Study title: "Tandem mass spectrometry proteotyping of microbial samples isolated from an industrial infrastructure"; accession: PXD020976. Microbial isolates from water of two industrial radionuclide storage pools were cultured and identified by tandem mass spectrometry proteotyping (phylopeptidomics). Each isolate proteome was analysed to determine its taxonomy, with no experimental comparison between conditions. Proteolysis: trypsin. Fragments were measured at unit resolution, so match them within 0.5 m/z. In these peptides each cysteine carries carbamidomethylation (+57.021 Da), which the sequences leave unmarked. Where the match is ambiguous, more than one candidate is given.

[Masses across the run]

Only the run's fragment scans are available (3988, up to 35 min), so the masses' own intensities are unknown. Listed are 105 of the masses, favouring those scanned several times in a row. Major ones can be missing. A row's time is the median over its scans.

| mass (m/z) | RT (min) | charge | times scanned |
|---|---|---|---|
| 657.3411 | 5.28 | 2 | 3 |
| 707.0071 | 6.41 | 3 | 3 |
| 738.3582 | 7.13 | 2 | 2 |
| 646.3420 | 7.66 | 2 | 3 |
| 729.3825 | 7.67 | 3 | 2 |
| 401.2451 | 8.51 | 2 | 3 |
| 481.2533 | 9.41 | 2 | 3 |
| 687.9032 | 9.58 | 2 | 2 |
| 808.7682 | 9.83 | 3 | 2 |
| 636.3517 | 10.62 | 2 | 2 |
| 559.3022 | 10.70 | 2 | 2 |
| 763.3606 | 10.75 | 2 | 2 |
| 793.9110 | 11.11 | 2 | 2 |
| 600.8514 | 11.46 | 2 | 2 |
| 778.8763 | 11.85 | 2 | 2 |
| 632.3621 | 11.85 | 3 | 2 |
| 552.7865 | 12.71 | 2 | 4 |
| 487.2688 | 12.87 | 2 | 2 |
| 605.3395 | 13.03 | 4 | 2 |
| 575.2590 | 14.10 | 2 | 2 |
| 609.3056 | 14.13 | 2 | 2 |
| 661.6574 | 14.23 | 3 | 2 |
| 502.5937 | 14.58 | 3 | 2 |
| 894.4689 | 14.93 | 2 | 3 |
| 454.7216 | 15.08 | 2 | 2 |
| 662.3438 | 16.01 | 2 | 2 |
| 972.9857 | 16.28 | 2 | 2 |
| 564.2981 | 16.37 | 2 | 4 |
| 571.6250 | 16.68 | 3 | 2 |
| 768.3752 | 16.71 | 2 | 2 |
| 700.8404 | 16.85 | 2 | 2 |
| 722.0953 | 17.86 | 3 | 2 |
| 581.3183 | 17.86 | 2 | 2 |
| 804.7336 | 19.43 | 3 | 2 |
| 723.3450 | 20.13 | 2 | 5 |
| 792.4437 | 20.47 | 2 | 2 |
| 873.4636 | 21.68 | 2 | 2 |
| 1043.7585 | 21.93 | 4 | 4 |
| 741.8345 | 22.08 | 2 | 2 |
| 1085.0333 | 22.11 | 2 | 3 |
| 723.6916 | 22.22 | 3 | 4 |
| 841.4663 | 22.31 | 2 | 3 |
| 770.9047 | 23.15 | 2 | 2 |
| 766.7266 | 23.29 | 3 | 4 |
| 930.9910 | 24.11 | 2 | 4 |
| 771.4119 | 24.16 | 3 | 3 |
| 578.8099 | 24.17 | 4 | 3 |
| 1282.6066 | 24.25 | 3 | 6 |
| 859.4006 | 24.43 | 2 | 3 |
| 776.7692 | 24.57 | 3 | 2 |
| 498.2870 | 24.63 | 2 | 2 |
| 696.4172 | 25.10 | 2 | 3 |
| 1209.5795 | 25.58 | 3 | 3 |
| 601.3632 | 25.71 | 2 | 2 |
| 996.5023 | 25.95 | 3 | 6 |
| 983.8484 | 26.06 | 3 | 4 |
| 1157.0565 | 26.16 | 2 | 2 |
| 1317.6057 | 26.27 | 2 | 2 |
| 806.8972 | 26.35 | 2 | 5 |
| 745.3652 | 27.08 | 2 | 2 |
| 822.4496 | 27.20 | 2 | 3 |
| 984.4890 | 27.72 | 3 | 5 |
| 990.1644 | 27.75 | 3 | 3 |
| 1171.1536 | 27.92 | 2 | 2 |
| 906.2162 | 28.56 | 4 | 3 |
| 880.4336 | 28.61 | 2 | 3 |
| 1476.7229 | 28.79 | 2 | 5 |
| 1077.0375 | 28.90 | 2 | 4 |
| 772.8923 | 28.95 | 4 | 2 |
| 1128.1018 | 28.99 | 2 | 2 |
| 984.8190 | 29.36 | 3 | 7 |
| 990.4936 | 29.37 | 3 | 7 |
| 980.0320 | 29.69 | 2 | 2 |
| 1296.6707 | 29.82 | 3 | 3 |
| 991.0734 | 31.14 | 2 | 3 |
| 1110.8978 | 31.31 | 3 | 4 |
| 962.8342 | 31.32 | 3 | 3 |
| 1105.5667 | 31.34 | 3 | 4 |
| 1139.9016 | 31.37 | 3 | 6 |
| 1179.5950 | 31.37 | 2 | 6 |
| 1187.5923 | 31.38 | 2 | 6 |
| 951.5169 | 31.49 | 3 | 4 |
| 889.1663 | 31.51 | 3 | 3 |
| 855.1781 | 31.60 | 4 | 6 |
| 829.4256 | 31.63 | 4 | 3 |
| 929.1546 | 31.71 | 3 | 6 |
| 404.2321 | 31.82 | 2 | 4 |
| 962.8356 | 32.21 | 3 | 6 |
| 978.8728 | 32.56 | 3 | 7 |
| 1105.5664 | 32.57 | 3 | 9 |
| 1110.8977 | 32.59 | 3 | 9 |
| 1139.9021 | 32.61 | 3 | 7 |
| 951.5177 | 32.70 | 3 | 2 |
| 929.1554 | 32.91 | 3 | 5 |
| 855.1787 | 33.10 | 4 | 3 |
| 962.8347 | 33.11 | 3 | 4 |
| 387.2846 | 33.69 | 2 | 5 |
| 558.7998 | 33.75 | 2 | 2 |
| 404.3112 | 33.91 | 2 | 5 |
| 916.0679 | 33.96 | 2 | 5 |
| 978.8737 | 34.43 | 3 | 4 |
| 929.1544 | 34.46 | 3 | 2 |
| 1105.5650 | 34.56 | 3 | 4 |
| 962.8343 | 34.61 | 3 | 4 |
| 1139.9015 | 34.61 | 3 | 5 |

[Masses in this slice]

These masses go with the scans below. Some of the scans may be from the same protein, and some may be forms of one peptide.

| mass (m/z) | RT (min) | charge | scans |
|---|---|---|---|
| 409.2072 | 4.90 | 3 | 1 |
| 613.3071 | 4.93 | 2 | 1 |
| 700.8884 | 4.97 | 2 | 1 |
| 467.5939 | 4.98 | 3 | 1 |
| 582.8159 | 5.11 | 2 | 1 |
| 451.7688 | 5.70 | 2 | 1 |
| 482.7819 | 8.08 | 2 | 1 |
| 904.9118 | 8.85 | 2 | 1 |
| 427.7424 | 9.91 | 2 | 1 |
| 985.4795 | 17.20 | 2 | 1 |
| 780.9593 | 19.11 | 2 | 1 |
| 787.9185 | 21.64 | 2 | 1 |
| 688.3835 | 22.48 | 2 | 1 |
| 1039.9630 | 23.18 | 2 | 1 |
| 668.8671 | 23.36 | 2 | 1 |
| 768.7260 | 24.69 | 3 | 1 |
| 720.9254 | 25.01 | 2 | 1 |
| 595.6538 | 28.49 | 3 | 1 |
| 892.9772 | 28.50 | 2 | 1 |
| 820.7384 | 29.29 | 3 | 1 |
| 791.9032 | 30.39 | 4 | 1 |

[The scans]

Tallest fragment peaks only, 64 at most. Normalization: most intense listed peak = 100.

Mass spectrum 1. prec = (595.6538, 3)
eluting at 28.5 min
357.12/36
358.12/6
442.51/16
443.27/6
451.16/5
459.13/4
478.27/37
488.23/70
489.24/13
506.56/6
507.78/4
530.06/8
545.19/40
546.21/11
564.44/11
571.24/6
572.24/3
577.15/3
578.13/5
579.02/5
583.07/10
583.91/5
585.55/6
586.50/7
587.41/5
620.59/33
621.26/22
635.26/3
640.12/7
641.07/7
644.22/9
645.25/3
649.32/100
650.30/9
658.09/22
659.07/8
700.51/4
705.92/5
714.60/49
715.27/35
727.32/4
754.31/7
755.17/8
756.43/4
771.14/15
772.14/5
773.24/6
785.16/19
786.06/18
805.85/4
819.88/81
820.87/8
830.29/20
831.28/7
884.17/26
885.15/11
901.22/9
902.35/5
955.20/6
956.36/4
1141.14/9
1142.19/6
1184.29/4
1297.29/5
Sequences that fit:
- SEELAQLIAGEVGMPIK	99%
Assignments:
y3+ +PIK: 357.12
y4+ +M: 488.23
y5+ +G: 545.19
y6+ +V: 644.22
y7+ +E: 773.24
y8+ +G: 830.29
y9+ +A: 901.22
y9++: 451.16
y11++ +LI: 564.44
y15++: 785.16
b4+: 459.13
b5+ +A: 530.06
b6+ +Q: 658.09
b7+ +L: 771.14
b8+ +I: 884.17
b9+ +A: 955.20
b9++: 478.27
b10++ +G: 506.56
b11++ +E: 571.24
b12++ +V: 620.59
b13++ +G: 649.32
b14++ +M: 714.60
b16++ +PI: 819.88
y7-H2O+: 755.17
y3+ isotope: 358.12
y4+ isotope: 489.24
y5+ isotope: 546.21
y6+ isotope: 645.25
b6+ isotope: 659.07
b7+ isotope: 772.14
y8+ isotope: 831.28
b8+ isotope: 885.15
y9+ isotope: 902.35
b9+ isotope: 956.36

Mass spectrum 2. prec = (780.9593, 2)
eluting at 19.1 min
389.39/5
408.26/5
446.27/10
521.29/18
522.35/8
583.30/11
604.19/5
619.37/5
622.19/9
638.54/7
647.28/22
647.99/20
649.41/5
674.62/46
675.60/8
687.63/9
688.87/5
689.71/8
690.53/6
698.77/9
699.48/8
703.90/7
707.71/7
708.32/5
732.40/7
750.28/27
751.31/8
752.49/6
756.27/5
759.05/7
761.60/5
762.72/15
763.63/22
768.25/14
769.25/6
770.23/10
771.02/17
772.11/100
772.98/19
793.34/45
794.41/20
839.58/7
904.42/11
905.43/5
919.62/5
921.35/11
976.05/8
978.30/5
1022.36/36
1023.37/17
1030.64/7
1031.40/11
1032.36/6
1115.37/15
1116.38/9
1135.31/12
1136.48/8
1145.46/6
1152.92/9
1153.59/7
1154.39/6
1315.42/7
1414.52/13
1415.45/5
Sequences that fit:
- GPLGTLTQPIHSLVK	99%
Assignments:
y4+: 446.27
y5+ +H: 583.30
y7+ +PI: 793.34
y8+ +Q: 921.35
y9+ +T: 1022.36
y10+ +L: 1135.31
y12++ +GT: 647.28
y13++ +L: 703.90
b8+: 768.25
b10+ +PI: 978.30
b11+ +H: 1115.37
b13+ +SL: 1315.42
b14+ +V: 1414.52
y8-NH3+: 904.42
b6-H2O+: 521.29
b7-H2O+: 622.19
b8-H2O+: 750.28
p-H2O++: 772.11
b6-H2O+ isotope: 522.35
b8+ isotope: 769.25
y7+ isotope: 794.41
y8-NH3+ isotope: 905.43
y9+ isotope: 1023.37
b11+ isotope: 1116.38
y10+ isotope: 1136.48
b14+ isotope: 1415.45

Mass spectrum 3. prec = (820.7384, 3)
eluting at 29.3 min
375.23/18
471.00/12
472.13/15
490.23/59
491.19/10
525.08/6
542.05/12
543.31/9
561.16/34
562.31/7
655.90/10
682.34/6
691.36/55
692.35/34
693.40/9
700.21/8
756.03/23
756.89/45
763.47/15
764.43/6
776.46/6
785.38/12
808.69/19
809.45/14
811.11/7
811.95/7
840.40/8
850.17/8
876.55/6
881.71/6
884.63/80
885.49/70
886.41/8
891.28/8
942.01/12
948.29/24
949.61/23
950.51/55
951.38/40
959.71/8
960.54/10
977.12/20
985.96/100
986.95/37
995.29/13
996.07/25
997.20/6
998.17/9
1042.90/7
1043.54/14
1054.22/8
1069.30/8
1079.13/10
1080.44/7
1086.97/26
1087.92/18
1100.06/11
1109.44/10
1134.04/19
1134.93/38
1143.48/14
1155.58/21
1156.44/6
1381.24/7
Sequences that fit:
- NEGGIAGTGAGLAAGLAMGQAMADSLR	99%
Assignments:
y3+ +SLR: 375.23
y4+ +D: 490.23
y5+ +A: 561.16
y7+ +AM: 763.47
y8+ +Q: 891.28
y9+ +G: 948.29
y22++: 995.29
y24++ +GI: 1080.44
y25++ +G: 1109.44
b6+: 542.05
b8+ +GT: 700.21
b16++: 655.90
b17++ +A: 691.36
b18++ +M: 756.89
b19++ +G: 785.38
b21++ +QA: 884.63
b22++ +M: 950.51
b23++ +A: 985.96
b25++ +DS: 1086.97
b26++ +L: 1143.48
y5-H2O+: 543.31
y25-H2O++: 1100.06
b6-NH3+: 525.08
b19-H2O++: 776.46
b20-H2O++: 840.40
b23-H2O++: 977.12
y4+ isotope: 491.19
y5+ isotope: 562.31
y7+ isotope: 764.43

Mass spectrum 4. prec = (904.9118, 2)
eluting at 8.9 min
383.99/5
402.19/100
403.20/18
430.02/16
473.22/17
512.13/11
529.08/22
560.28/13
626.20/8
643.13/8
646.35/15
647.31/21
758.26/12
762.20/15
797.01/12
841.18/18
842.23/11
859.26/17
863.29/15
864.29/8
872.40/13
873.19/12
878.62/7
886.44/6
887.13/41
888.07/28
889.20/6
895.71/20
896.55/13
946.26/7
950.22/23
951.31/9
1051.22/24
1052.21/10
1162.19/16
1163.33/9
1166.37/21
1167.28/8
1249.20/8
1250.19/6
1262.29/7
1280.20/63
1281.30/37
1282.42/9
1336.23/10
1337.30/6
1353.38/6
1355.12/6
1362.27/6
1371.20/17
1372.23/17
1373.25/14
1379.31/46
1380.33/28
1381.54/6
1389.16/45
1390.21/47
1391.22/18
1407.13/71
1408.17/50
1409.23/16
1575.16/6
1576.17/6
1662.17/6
Sequences that fit:
- TDNVVNDTSTDSSAPASK	99%
Assignments:
y4+: 402.19
y5+ +A: 473.22
y6+ +S: 560.28
y7+ +S: 647.31
y8+ +D: 762.20
y9+ +T: 863.29
y10+ +S: 950.22
y11+ +T: 1051.22
y12+ +D: 1166.37
y13+ +N: 1280.20
y14+ +V: 1379.31
y16++ +NV: 797.01
b4+: 430.02
b5+ +V: 529.08
b6+ +N: 643.13
b7+ +D: 758.26
b8+ +T: 859.26
b9+ +S: 946.26
b11+ +TD: 1162.19
b12+ +S: 1249.20
b13+ +S: 1336.23
b14+ +A: 1407.13
y4-H2O+: 383.99
y13-H2O+: 1262.29
y14-NH3+: 1362.27
b5-NH3+: 512.13
b6-NH3+: 626.20
b8-H2O+: 841.18
p-H2O++: 895.71
y4+ isotope: 403.20
y9+ isotope: 864.29
y10+ isotope: 951.31
y11+ isotope: 1052.21
b11+ isotope: 1163.33
y12+ isotope: 1167.28
b12+ isotope: 1250.19
y13+ isotope: 1281.30
b13+ isotope: 1337.30
y14+ isotope: 1380.33
b14+ isotope: 1408.17

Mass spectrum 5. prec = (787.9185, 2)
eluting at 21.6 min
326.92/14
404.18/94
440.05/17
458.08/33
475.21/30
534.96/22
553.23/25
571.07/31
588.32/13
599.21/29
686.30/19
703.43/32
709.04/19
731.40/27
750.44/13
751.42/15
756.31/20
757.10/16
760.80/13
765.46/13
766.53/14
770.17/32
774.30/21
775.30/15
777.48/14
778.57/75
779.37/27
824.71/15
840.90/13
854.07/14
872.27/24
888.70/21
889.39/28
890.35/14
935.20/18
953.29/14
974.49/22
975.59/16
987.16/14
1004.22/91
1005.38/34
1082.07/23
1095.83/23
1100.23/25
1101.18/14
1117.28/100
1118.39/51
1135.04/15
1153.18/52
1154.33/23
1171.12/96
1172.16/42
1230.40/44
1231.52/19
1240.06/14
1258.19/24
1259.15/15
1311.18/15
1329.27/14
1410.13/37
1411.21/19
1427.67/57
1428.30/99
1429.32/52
Sequences that fit:
- SASVILDDADLASAVK	98%
Assignments:
y4+: 404.18
y5+ +A: 475.21
y6+ +L: 588.32
y7+ +D: 703.43
y8+ +A: 774.30
y9+ +D: 889.39
y10+ +D: 1004.22
y11+ +L: 1117.28
y12+ +I: 1230.40
b5+: 458.08
b6+ +L: 571.07
b7+ +D: 686.30
b9+ +DA: 872.27
b10+ +D: 987.16
b11+ +L: 1100.23
b12+ +A: 1171.12
b13+ +S: 1258.19
b15+ +AV: 1428.30
b4-H2O+: 326.92
b5-H2O+: 440.05
b6-H2O+: 553.23
b9-H2O+: 854.07
b14+ or y13+: 1329.27
p-H2O++: 778.57
y9+ isotope: 890.35
y10+ isotope: 1005.38
b11+ isotope: 1101.18
y11+ isotope: 1118.39
b12+ isotope: 1172.16
y12+ isotope: 1231.52
b13+ isotope: 1259.15
b15+ isotope: 1429.32

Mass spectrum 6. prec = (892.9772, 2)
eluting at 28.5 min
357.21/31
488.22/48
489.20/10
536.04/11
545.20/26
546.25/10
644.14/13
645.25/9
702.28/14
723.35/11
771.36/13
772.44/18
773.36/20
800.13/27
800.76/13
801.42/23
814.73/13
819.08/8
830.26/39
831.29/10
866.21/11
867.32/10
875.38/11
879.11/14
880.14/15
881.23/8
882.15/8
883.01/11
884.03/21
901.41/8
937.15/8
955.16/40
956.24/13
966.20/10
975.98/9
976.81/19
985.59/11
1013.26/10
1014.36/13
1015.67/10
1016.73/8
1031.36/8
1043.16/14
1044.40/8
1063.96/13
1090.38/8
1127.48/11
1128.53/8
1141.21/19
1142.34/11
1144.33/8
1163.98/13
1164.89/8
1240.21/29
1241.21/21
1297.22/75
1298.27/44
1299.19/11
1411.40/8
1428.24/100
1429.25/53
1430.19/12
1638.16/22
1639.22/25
The same neutral mass as scan 1, in a different charge state and at about the same time. Shared peaks include scan 1's b9+, y3+, y4+, y5+, y6+, y7+, y8+ and y9+.
Sequences that fit:
- SEELAQLIAGEVGMPIK	99%
Assignments:
y3+ +PIK: 357.21
y4+ +M: 488.22
y5+ +G: 545.20
y6+ +V: 644.14
y7+ +E: 773.36
y8+ +G: 830.26
y9+ +A: 901.41
y10+ +I: 1014.36
y11+ +L: 1127.48
b7+: 771.36
b9+ +IA: 955.16
b11+ +GE: 1141.21
b13+ +VG: 1297.22
b14+ +M: 1428.24
b8-H2O+: 866.21
b9-H2O+: 937.15
b14-NH3+: 1411.40
p-H2O++: 884.03
y4+ isotope: 489.20
y5+ isotope: 546.25
y8+ isotope: 831.29
b9+ isotope: 956.24
y11+ isotope: 1128.53
b11+ isotope: 1142.34
b13+ isotope: 1298.27
b14+ isotope: 1429.25

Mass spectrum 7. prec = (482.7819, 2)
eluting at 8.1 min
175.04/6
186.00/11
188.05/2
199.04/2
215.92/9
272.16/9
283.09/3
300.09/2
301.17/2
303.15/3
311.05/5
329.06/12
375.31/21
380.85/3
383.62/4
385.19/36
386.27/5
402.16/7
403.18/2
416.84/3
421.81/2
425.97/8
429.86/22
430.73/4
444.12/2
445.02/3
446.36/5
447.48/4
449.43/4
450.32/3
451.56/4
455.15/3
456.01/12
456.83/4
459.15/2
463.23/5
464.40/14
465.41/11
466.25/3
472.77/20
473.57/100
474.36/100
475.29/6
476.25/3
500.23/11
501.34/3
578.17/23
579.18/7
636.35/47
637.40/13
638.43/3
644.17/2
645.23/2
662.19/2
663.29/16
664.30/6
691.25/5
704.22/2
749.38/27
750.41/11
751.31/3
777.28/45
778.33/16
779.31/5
Sequences that fit:
- NTLYAVKR	99%
Assignments:
y1+ +R: 175.04
y2+ +K: 303.15
y3+ +V: 402.16
y5+ +YA: 636.35
y6+ +L: 749.38
y6++: 375.31
y7++ +T: 425.97
b2+ +NT: 215.92
b3+ +L: 329.06
b6+ +YAV: 662.19
y3-NH3+: 385.19
b2-NH3+: 199.04
b3-H2O+: 311.05
b6-H2O+: 644.17
a2+: 188.05
a3+: 301.17
p-H2O++: 473.57
y3-NH3+ isotope: 386.27
y3+ isotope: 403.18
y5+ isotope: 637.40
y6+ isotope: 750.41

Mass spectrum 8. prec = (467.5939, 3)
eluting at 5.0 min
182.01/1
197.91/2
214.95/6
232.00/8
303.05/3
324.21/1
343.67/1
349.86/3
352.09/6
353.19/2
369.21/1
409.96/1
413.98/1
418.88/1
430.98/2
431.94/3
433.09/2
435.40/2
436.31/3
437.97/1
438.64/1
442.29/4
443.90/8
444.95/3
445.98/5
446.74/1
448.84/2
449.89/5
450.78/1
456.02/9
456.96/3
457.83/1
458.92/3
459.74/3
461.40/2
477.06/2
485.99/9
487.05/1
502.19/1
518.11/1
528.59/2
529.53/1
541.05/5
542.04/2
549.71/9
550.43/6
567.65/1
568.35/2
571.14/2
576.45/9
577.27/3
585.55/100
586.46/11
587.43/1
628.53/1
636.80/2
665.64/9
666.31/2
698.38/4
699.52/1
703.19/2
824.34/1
Sequences that fit:
- ACAQSGKPVNIKK	99%
Assignments:
y6+: 698.38
y6++: 349.86
y8++ +GK: 442.29
y9++ +S: 485.99
y10++ +Q: 549.71
y11++ +A: 585.55
y12++ +C: 665.64
y12+++: 443.90
b2+ +AC: 232.00
b3+ +A: 303.05
b7++: 352.09
y11-H2O++: 576.45
y6+ isotope: 699.52

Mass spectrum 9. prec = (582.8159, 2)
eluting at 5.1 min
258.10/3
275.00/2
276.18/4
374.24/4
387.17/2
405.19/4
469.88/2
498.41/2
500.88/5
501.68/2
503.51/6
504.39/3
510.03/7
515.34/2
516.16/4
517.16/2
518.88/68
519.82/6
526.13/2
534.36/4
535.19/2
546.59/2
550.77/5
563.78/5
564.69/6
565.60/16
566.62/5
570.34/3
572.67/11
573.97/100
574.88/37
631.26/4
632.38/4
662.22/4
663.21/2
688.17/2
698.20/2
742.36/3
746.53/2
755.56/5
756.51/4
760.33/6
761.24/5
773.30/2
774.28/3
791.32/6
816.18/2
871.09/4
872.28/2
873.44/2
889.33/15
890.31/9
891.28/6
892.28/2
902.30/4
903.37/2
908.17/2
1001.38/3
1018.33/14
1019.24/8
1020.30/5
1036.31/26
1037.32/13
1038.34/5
Sequences that fit:
- KFEEKEVQK	99%
Assignments:
y3+ +VQK: 374.24
y5+ +KE: 631.26
y6+ +E: 760.33
y7+ +E: 889.33
y8+ +F: 1036.31
y8++: 518.88
b2+ +KF: 276.18
b3+ +E: 405.19
b5+ +EK: 662.22
b6+ +E: 791.32
b8+ +VQ: 1018.33
y6-H2O+: 742.36
b3-H2O+: 387.17
b4-H2O+: 516.16
b6-H2O+: 773.30
b6-NH3+: 774.28
b8-NH3+: 1001.38
p-H2O++: 573.97
b5+ isotope: 663.21
b8+ isotope: 1019.24
y8+ isotope: 1037.32

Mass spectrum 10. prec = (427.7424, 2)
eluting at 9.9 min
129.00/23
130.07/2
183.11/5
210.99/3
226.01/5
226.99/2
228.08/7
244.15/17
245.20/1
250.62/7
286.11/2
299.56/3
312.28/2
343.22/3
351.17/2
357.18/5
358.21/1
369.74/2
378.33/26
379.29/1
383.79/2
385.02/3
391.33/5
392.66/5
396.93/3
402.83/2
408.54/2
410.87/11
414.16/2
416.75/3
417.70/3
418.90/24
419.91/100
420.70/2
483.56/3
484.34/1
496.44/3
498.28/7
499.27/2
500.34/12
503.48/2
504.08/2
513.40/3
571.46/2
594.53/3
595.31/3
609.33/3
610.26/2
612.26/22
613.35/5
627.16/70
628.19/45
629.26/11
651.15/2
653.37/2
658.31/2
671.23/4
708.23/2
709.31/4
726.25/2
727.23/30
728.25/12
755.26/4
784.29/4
Sequences that fit:
- VKEFFGK	99%
Assignments:
y4+: 498.28
y5+ +E: 627.16
y6+ +K: 755.26
y6++: 378.33
b2+ +VK: 228.08
b3+ +E: 357.18
b5+ +FF: 651.15
y1-H2O+: 129.00
y5-H2O+: 609.33
b2-NH3+: 210.99
p-H2O++: 418.90
b3+ isotope: 358.21
y4+ isotope: 499.27

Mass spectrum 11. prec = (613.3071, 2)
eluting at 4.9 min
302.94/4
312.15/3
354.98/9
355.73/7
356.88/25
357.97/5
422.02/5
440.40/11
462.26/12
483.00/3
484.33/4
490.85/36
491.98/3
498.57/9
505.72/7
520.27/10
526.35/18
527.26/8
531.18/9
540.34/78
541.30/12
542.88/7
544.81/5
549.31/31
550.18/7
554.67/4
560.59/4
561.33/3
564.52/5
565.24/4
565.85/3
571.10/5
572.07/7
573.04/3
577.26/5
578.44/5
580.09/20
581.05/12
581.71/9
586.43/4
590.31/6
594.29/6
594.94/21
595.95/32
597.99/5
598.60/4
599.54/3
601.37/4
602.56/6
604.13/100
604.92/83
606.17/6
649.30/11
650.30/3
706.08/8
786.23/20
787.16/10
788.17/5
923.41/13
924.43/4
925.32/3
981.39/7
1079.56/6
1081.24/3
Sequences that fit:
- SRFEEHHGVK	99%
Assignments:
y4+: 440.40
y5+ +H: 577.26
b4+: 520.27
b5+ +E: 649.30
b6+ +H: 786.23
b7+ +H: 923.41
b7++: 462.26
b8++ +G: 490.85
b9+ +V: 1079.56
b9++: 540.34
p-H2O++: 604.13
b5+ isotope: 650.30
b6+ isotope: 787.16
b7+ isotope: 924.43

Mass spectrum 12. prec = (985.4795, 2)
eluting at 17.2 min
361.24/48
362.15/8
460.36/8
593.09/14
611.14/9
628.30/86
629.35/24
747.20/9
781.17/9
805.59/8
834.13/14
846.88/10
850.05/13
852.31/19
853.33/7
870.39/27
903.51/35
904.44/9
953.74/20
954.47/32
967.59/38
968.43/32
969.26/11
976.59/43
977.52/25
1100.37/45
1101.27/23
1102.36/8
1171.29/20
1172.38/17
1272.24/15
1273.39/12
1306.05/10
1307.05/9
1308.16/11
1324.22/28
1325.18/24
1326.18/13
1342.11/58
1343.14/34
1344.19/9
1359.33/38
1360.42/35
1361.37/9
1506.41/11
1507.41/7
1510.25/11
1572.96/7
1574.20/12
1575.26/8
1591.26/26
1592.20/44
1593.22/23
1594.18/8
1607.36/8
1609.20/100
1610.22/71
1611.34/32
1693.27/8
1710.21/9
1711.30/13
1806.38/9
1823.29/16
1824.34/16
Sequences that fit:
- FSQTFSTADDNQPAVTIK	99%
Assignments:
y3+ +TIK: 361.24
y4+ +V: 460.36
y6+ +PA: 628.30
y11+: 1171.29
y13+ +ST: 1359.33
y14+ +F: 1506.41
b5+: 611.14
b5-H2O+: 593.09
b7-H2O+: 781.17
b8-H2O+: 852.31
y8+ or b8+: 870.39
y10+ or b10+: 1100.37
p-H2O++: 976.59
y3+ isotope: 362.15
y6+ isotope: 629.35
y11+ isotope: 1172.38
y13+ isotope: 1360.42
y14+ isotope: 1507.41

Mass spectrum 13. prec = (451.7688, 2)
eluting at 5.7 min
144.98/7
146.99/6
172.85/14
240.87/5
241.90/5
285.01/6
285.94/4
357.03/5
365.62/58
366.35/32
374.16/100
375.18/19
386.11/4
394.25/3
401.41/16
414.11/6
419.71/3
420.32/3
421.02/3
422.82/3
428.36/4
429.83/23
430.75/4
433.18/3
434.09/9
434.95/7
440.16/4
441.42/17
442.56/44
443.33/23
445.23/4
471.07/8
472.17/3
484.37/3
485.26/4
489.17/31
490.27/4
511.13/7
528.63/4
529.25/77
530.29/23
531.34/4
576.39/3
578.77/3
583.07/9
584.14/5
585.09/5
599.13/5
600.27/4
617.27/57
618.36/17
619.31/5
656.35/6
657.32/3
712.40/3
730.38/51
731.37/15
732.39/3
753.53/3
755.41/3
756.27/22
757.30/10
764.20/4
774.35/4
Sequences that fit:
- TAIKDAGVK	99%
Assignments:
y1+ +K: 146.99
y4+ +AGV: 374.16
y5+ +D: 489.17
y6+ +K: 617.27
y7+ +I: 730.38
y7++: 365.62
y8++ +A: 401.41
b4+: 414.11
b5+ +D: 529.25
b7+ +AG: 657.32
b8+ +V: 756.27
y7-H2O+: 712.40
b5-H2O+: 511.13
a2+: 144.98
p-H2O++: 442.56
y4+ isotope: 375.18
y5+ isotope: 490.27
b5+ isotope: 530.29
y6+ isotope: 618.36
y7+ isotope: 731.37
b8+ isotope: 757.30

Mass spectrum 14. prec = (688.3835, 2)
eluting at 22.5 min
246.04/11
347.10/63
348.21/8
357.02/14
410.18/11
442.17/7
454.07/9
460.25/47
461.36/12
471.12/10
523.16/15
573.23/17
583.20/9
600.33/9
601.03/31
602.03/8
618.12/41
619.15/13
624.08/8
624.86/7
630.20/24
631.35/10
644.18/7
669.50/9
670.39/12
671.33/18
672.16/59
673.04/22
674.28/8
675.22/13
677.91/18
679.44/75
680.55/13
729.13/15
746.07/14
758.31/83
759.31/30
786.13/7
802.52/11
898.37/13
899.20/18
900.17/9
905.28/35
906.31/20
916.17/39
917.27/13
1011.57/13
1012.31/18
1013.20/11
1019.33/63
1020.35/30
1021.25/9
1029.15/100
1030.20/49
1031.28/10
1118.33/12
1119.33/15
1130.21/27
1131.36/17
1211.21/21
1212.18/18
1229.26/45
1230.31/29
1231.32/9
Sequences that fit:
- GAEVNFAGGLLTVK	99%
Assignments:
y2+ +VK: 246.04
y3+ +T: 347.10
y4+ +L: 460.25
y5+ +L: 573.23
y6+ +G: 630.20
y8+ +AG: 758.31
y9+ +F: 905.28
y10+ +N: 1019.33
y11+ +V: 1118.33
y12++ +E: 624.08
b4+: 357.02
b5+ +N: 471.12
b6+ +F: 618.12
b8+ +AG: 746.07
b10+ +GL: 916.17
b11+ +L: 1029.15
b12+ +T: 1130.21
b13+ +V: 1229.26
y4-H2O+: 442.17
b5-NH3+: 454.07
b6-NH3+: 601.03
b8-NH3+: 729.13
b9-NH3+: 786.13
b10-NH3+: 899.20
b11-NH3+: 1012.31
p-H2O++: 679.44
y4+ isotope: 461.36
b6-NH3+ isotope: 602.03
b6+ isotope: 619.15
y6+ isotope: 631.35
y8+ isotope: 759.31
b10-NH3+ isotope: 900.17
y9+ isotope: 906.31
b10+ isotope: 917.27
b11-NH3+ isotope: 1013.20
y10+ isotope: 1020.35
b11+ isotope: 1030.20
b12+ isotope: 1131.36
b13+ isotope: 1230.31

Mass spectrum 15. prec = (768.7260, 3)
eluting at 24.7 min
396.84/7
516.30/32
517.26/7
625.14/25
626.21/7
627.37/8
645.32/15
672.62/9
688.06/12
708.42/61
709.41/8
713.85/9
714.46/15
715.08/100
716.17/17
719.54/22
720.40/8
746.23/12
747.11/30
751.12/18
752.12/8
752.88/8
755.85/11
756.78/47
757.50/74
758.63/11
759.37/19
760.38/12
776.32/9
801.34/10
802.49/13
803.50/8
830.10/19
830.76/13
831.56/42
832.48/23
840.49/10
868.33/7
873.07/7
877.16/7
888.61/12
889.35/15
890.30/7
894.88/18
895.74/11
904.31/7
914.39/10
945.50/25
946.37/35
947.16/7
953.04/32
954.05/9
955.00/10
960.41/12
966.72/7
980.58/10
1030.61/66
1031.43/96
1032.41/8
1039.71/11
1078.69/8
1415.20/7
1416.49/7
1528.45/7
Sequences that fit:
- IIGIDLGTTNSCVAIMEGNTPK	90%
Assignments:
y5+: 516.30
y6+ +E: 645.32
y7+ +M: 776.32
y8+ +I: 889.35
y9+ +A: 960.41
y16++: 840.49
y20++: 1039.71
b13++: 672.62
b14++ +A: 708.42
b16++ +IM: 830.76
b17++ +E: 894.88
b20++ +GNT: 1031.43
y6-H2O+: 627.37
y7-NH3+: 759.37
y16-H2O++: 831.56
y18-H2O++: 945.50
b15-H2O++: 755.85
b18-H2O++: 914.39
b19++ or b10-H2O+: 980.58
y5+ isotope: 517.26
y7-NH3+ isotope: 760.38
y8+ isotope: 890.30

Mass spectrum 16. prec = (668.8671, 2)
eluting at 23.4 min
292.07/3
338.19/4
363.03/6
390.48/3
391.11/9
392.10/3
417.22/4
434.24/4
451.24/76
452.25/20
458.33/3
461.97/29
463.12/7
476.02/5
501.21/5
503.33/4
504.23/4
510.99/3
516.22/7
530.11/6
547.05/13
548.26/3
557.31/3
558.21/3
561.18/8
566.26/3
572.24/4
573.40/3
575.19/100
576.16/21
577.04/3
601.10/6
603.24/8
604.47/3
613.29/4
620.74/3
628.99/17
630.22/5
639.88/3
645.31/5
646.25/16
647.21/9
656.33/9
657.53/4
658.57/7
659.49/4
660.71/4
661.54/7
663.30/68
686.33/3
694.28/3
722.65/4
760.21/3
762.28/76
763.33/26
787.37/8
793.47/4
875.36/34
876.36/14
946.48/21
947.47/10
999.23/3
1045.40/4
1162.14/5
Sequences that fit:
- AGYVALVPDLYR	99%
Assignments:
y2+ +YR: 338.19
y3+ +L: 451.24
y4+ +D: 566.26
y5+ +P: 663.30
y6+ +V: 762.28
y7+ +L: 875.36
y8+ +A: 946.48
b3+ +AGY: 292.07
b4+ +V: 391.11
b5+ +A: 461.97
b6+ +L: 575.19
y5-H2O+: 645.31
b6-H2O+: 557.31
b7-H2O+: 656.33
a4+: 363.03
y5-NH3+ or a7+: 646.25
b4+ isotope: 392.10
y3+ isotope: 452.25
b5+ isotope: 463.12
b6+ isotope: 576.16
y6+ isotope: 763.33
y7+ isotope: 876.36
y8+ isotope: 947.47

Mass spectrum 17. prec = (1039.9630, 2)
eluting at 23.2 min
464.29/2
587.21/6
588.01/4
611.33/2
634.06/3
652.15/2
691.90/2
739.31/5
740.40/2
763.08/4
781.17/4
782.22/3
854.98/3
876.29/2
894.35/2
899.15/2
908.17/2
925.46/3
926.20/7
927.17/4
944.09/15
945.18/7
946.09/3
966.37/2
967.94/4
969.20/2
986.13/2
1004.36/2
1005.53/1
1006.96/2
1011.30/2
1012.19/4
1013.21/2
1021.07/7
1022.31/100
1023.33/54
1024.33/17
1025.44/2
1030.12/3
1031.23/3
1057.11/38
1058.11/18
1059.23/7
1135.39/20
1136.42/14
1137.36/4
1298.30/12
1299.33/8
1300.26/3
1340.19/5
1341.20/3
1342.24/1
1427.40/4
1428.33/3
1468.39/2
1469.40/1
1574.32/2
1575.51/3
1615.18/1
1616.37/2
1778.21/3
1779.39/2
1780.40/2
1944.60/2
Sequences that fit:
- ASGCEFEYLPGEGAFYGPK	99%
Assignments:
y7+: 739.31
y10+ +PGE: 1022.31
y11+ +L: 1135.39
y12+ +Y: 1298.30
y13+ +E: 1427.40
b7+: 781.17
b8+ +Y: 944.09
b9+ +L: 1057.11
b12+ +PGE: 1340.19
b14+ +GA: 1468.39
b6-H2O+: 634.06
b7-H2O+: 763.08
b8-H2O+: 926.20
y7+ isotope: 740.40
b8-H2O+ isotope: 927.17
b8+ isotope: 945.18
y10+ isotope: 1023.33
b9+ isotope: 1058.11
y11+ isotope: 1136.42
y12+ isotope: 1299.33
b12+ isotope: 1341.20
y13+ isotope: 1428.33
b14+ isotope: 1469.40

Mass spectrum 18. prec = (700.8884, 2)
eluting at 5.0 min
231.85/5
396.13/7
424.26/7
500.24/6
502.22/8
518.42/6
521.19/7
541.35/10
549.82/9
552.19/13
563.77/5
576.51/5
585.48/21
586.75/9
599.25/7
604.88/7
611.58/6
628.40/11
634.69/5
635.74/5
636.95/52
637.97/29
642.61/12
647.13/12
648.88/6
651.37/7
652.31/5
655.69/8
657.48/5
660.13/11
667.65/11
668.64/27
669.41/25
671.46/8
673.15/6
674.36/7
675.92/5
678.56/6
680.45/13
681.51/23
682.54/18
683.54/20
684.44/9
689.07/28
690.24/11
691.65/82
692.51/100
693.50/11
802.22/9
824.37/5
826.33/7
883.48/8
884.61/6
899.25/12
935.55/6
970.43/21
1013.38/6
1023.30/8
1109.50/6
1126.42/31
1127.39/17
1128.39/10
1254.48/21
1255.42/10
The same neutral mass as scan 8, in a different charge state and at about the same time. Recurring here: that scan's b2+, y10++ and y11++.
Sequences that fit:
- ACAQSGKPVNIKK	99%
Assignments:
y4+: 502.22
y7+ +KPV: 826.33
y8+ +G: 883.48
y9+ +S: 970.43
y10++ +Q: 549.82
y11++ +A: 585.48
b2+ +AC: 231.85
b9+: 899.25
b10+ +N: 1013.38
b11+ +I: 1126.42
b12+ +K: 1254.48
b5-H2O+: 500.24
b11-NH3+: 1109.50
p-H2O++: 691.65
y8+ isotope: 884.61
b11+ isotope: 1127.39
b12+ isotope: 1255.42

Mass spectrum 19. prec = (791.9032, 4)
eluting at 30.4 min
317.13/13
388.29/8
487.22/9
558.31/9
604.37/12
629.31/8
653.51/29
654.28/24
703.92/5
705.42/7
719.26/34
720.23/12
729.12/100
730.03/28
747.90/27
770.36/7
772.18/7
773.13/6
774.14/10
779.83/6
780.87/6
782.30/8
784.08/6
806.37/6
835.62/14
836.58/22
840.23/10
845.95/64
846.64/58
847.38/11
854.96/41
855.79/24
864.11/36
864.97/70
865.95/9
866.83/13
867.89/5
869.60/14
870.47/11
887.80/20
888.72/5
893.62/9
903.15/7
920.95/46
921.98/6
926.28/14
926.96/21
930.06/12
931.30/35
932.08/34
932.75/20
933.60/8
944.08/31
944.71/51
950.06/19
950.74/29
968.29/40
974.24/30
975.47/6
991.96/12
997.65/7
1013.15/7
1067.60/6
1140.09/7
Sequences that fit:
- GVIEVIHSATEAVMGTIPEGSAADAEAAVAAAR	90%
Assignments:
y3+ +AAR: 317.13
y4+ +A: 388.29
y5+ +V: 487.22
y6+ +A: 558.31
y7+ +A: 629.31
y10+ +DAE: 944.71
y16++: 729.12
y20++: 930.06
b12++: 604.37
b14++ +VM: 719.26
b15++ +G: 747.90
b17++ +TI: 854.96
b19++ +PE: 968.29
b17-H2O++: 845.95

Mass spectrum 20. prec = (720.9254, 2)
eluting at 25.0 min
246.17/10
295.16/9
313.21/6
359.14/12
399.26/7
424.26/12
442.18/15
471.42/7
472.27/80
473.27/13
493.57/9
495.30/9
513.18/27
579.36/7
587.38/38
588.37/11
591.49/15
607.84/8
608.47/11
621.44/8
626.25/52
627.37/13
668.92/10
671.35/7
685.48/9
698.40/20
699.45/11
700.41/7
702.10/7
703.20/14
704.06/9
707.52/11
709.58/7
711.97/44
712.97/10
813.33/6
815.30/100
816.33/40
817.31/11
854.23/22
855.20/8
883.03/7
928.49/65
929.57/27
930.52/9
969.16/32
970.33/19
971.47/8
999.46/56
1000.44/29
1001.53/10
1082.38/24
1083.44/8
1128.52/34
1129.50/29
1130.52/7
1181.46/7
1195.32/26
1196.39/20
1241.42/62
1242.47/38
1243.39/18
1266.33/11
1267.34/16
Sequences that fit:
- AKLEALVEDLIAR	99%
Assignments:
y2+ +AR: 246.17
y3+ +I: 359.14
y4+ +L: 472.27
y5+ +D: 587.38
y7+ +VE: 815.30
y8+ +L: 928.49
y9+ +A: 999.46
y10+ +E: 1128.52
y11+ +L: 1241.42
y11++: 621.44
y12++ +K: 685.48
b3+ +AKL: 313.21
b4+ +E: 442.18
b5+ +A: 513.18
b6+ +L: 626.25
b8+ +VE: 854.23
b9+ +D: 969.16
b10+ +L: 1082.38
y7-H2O++: 399.26
b3-H2O+: 295.16
b4-H2O+: 424.26
b5-H2O+: 495.30
p-H2O++: 711.97
y4+ isotope: 473.27
y5+ isotope: 588.37
b6+ isotope: 627.37
y7+ isotope: 816.33
b8+ isotope: 855.20
y8+ isotope: 929.57
b9+ isotope: 970.33
y9+ isotope: 1000.44
b10+ isotope: 1083.44
y10+ isotope: 1129.50
y11+ isotope: 1242.47

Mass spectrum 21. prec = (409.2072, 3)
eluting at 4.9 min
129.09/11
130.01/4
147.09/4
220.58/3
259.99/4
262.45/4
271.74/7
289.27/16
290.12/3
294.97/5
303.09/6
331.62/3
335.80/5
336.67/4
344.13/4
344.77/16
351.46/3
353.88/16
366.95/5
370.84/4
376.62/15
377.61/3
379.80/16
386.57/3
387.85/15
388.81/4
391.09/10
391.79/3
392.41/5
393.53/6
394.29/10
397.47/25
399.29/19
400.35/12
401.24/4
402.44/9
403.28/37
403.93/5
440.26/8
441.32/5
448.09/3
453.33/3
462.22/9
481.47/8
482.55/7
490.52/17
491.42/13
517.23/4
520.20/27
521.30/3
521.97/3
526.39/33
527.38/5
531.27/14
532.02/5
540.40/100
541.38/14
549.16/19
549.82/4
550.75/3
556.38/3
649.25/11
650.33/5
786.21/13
Same neutral mass as scan 11, in a different charge state and at about the same time. Shared peaks include scan 11's b4+, b5+, b6+, b7++, b8++, b9++ and y4+.
Sequences that fit:
- SRFEEHHGVK	99%
Assignments:
y1+ +K: 147.09
y3+ +GV: 303.09
y4+ +H: 440.26
y5++ +H: 289.27
y6++ +E: 353.88
b3+ +SRF: 391.09
b4+ +E: 520.20
b5+ +E: 649.25
b6+ +H: 786.21
b7++ +H: 462.22
b8++ +G: 490.52
b9++ +V: 540.40
y1-H2O+: 129.09
y6-H2O++: 344.77
b9-H2O++: 531.27
p-H2O+++: 403.28
b4+ isotope: 521.30
b5+ isotope: 650.33

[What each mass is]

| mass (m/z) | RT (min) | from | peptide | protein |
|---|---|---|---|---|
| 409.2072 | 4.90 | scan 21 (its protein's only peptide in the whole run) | SRFEEHHGVK | clpA (rests on one peptide) |
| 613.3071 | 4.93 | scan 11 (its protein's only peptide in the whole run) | SRFEEHHGVK | clpA (rests on one peptide) |
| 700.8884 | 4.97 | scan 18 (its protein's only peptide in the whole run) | ACAQSGKPVNIKK | kdsA (rests on one peptide) |
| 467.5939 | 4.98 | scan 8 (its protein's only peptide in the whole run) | ACAQSGKPVNIKK | kdsA (rests on one peptide) |
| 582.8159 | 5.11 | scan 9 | KFEEKEVQK | dnaK |
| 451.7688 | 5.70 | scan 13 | TAIKDAGVK | dnaK |
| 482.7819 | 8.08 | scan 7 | NTLYAVKR | dnaK |
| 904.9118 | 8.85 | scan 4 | TDNVVNDTSTDSSAPASK | nusG |
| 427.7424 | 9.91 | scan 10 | VKEFFGK | dnaK |
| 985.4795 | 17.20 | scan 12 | FSQTFSTADDNQPAVTIK | dnaK |
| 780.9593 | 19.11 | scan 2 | GPLGTLTQPIHSLVK | rplF |
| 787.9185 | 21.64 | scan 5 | SASVILDDADLASAVK | Aldehyde dehydrogenase family protein (A0A7X2HR68) |
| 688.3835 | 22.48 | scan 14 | GAEVNFAGGLLTVK | rplF |
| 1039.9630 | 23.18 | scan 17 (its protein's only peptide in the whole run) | ASGCEFEYLPGEGAFYGPK | thrS (rests on one peptide) |
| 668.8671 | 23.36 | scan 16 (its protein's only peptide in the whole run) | AGYVALVPDLYR | Dienelactone hydrolase family protein (A0A7X2L962) (rests on one peptide) |
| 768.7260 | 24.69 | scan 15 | IIGIDLGTTNSCVAIMEGNTPK | dnaK |
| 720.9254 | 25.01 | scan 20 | AKLEALVEDLIAR | dnaK |
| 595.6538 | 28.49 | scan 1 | SEELAQLIAGEVGMPIK | Aldehyde dehydrogenase family protein (A0A7X2HR68) |
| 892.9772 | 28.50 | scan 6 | SEELAQLIAGEVGMPIK | Aldehyde dehydrogenase family protein (A0A7X2HR68) |
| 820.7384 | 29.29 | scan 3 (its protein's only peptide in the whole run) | NEGGIAGTGAGLAAGLAMGQAMADSLR | Transmembrane protein (A0A7X2HJL7) (rests on one peptide) |
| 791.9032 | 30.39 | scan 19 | GVIEVIHSATEAVMGTIPEGSAADAEAAVAAAR | Aldehyde dehydrogenase family protein (A0A7X2HR68) |

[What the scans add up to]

- Scans 1, 5, 6 and 19: 3 peptides of Aldehyde dehydrogenase family protein (GJQ57_20790, A0A7X2HR68, Ralstonia pickettii). These scans cover residues 20-52, 81-97 and 250-265 of its 478 residues.
- Scans 2 and 14: 2 peptides of Large ribosomal subunit protein uL6 (rplF, B2UEK4, Ralstonia pickettii). These scans cover residues 14-42 of its 177 residues.
- Scans 7, 9, 10, 12, 13, 15 and 20: 7 peptides of Chaperone protein DnaK (dnaK, B2UBP3, Ralstonia pickettii). These scans cover residues 4-25, 64-71, 76-84, 304-316, 323-331, 354-360 and 423-440 of its 650 residues.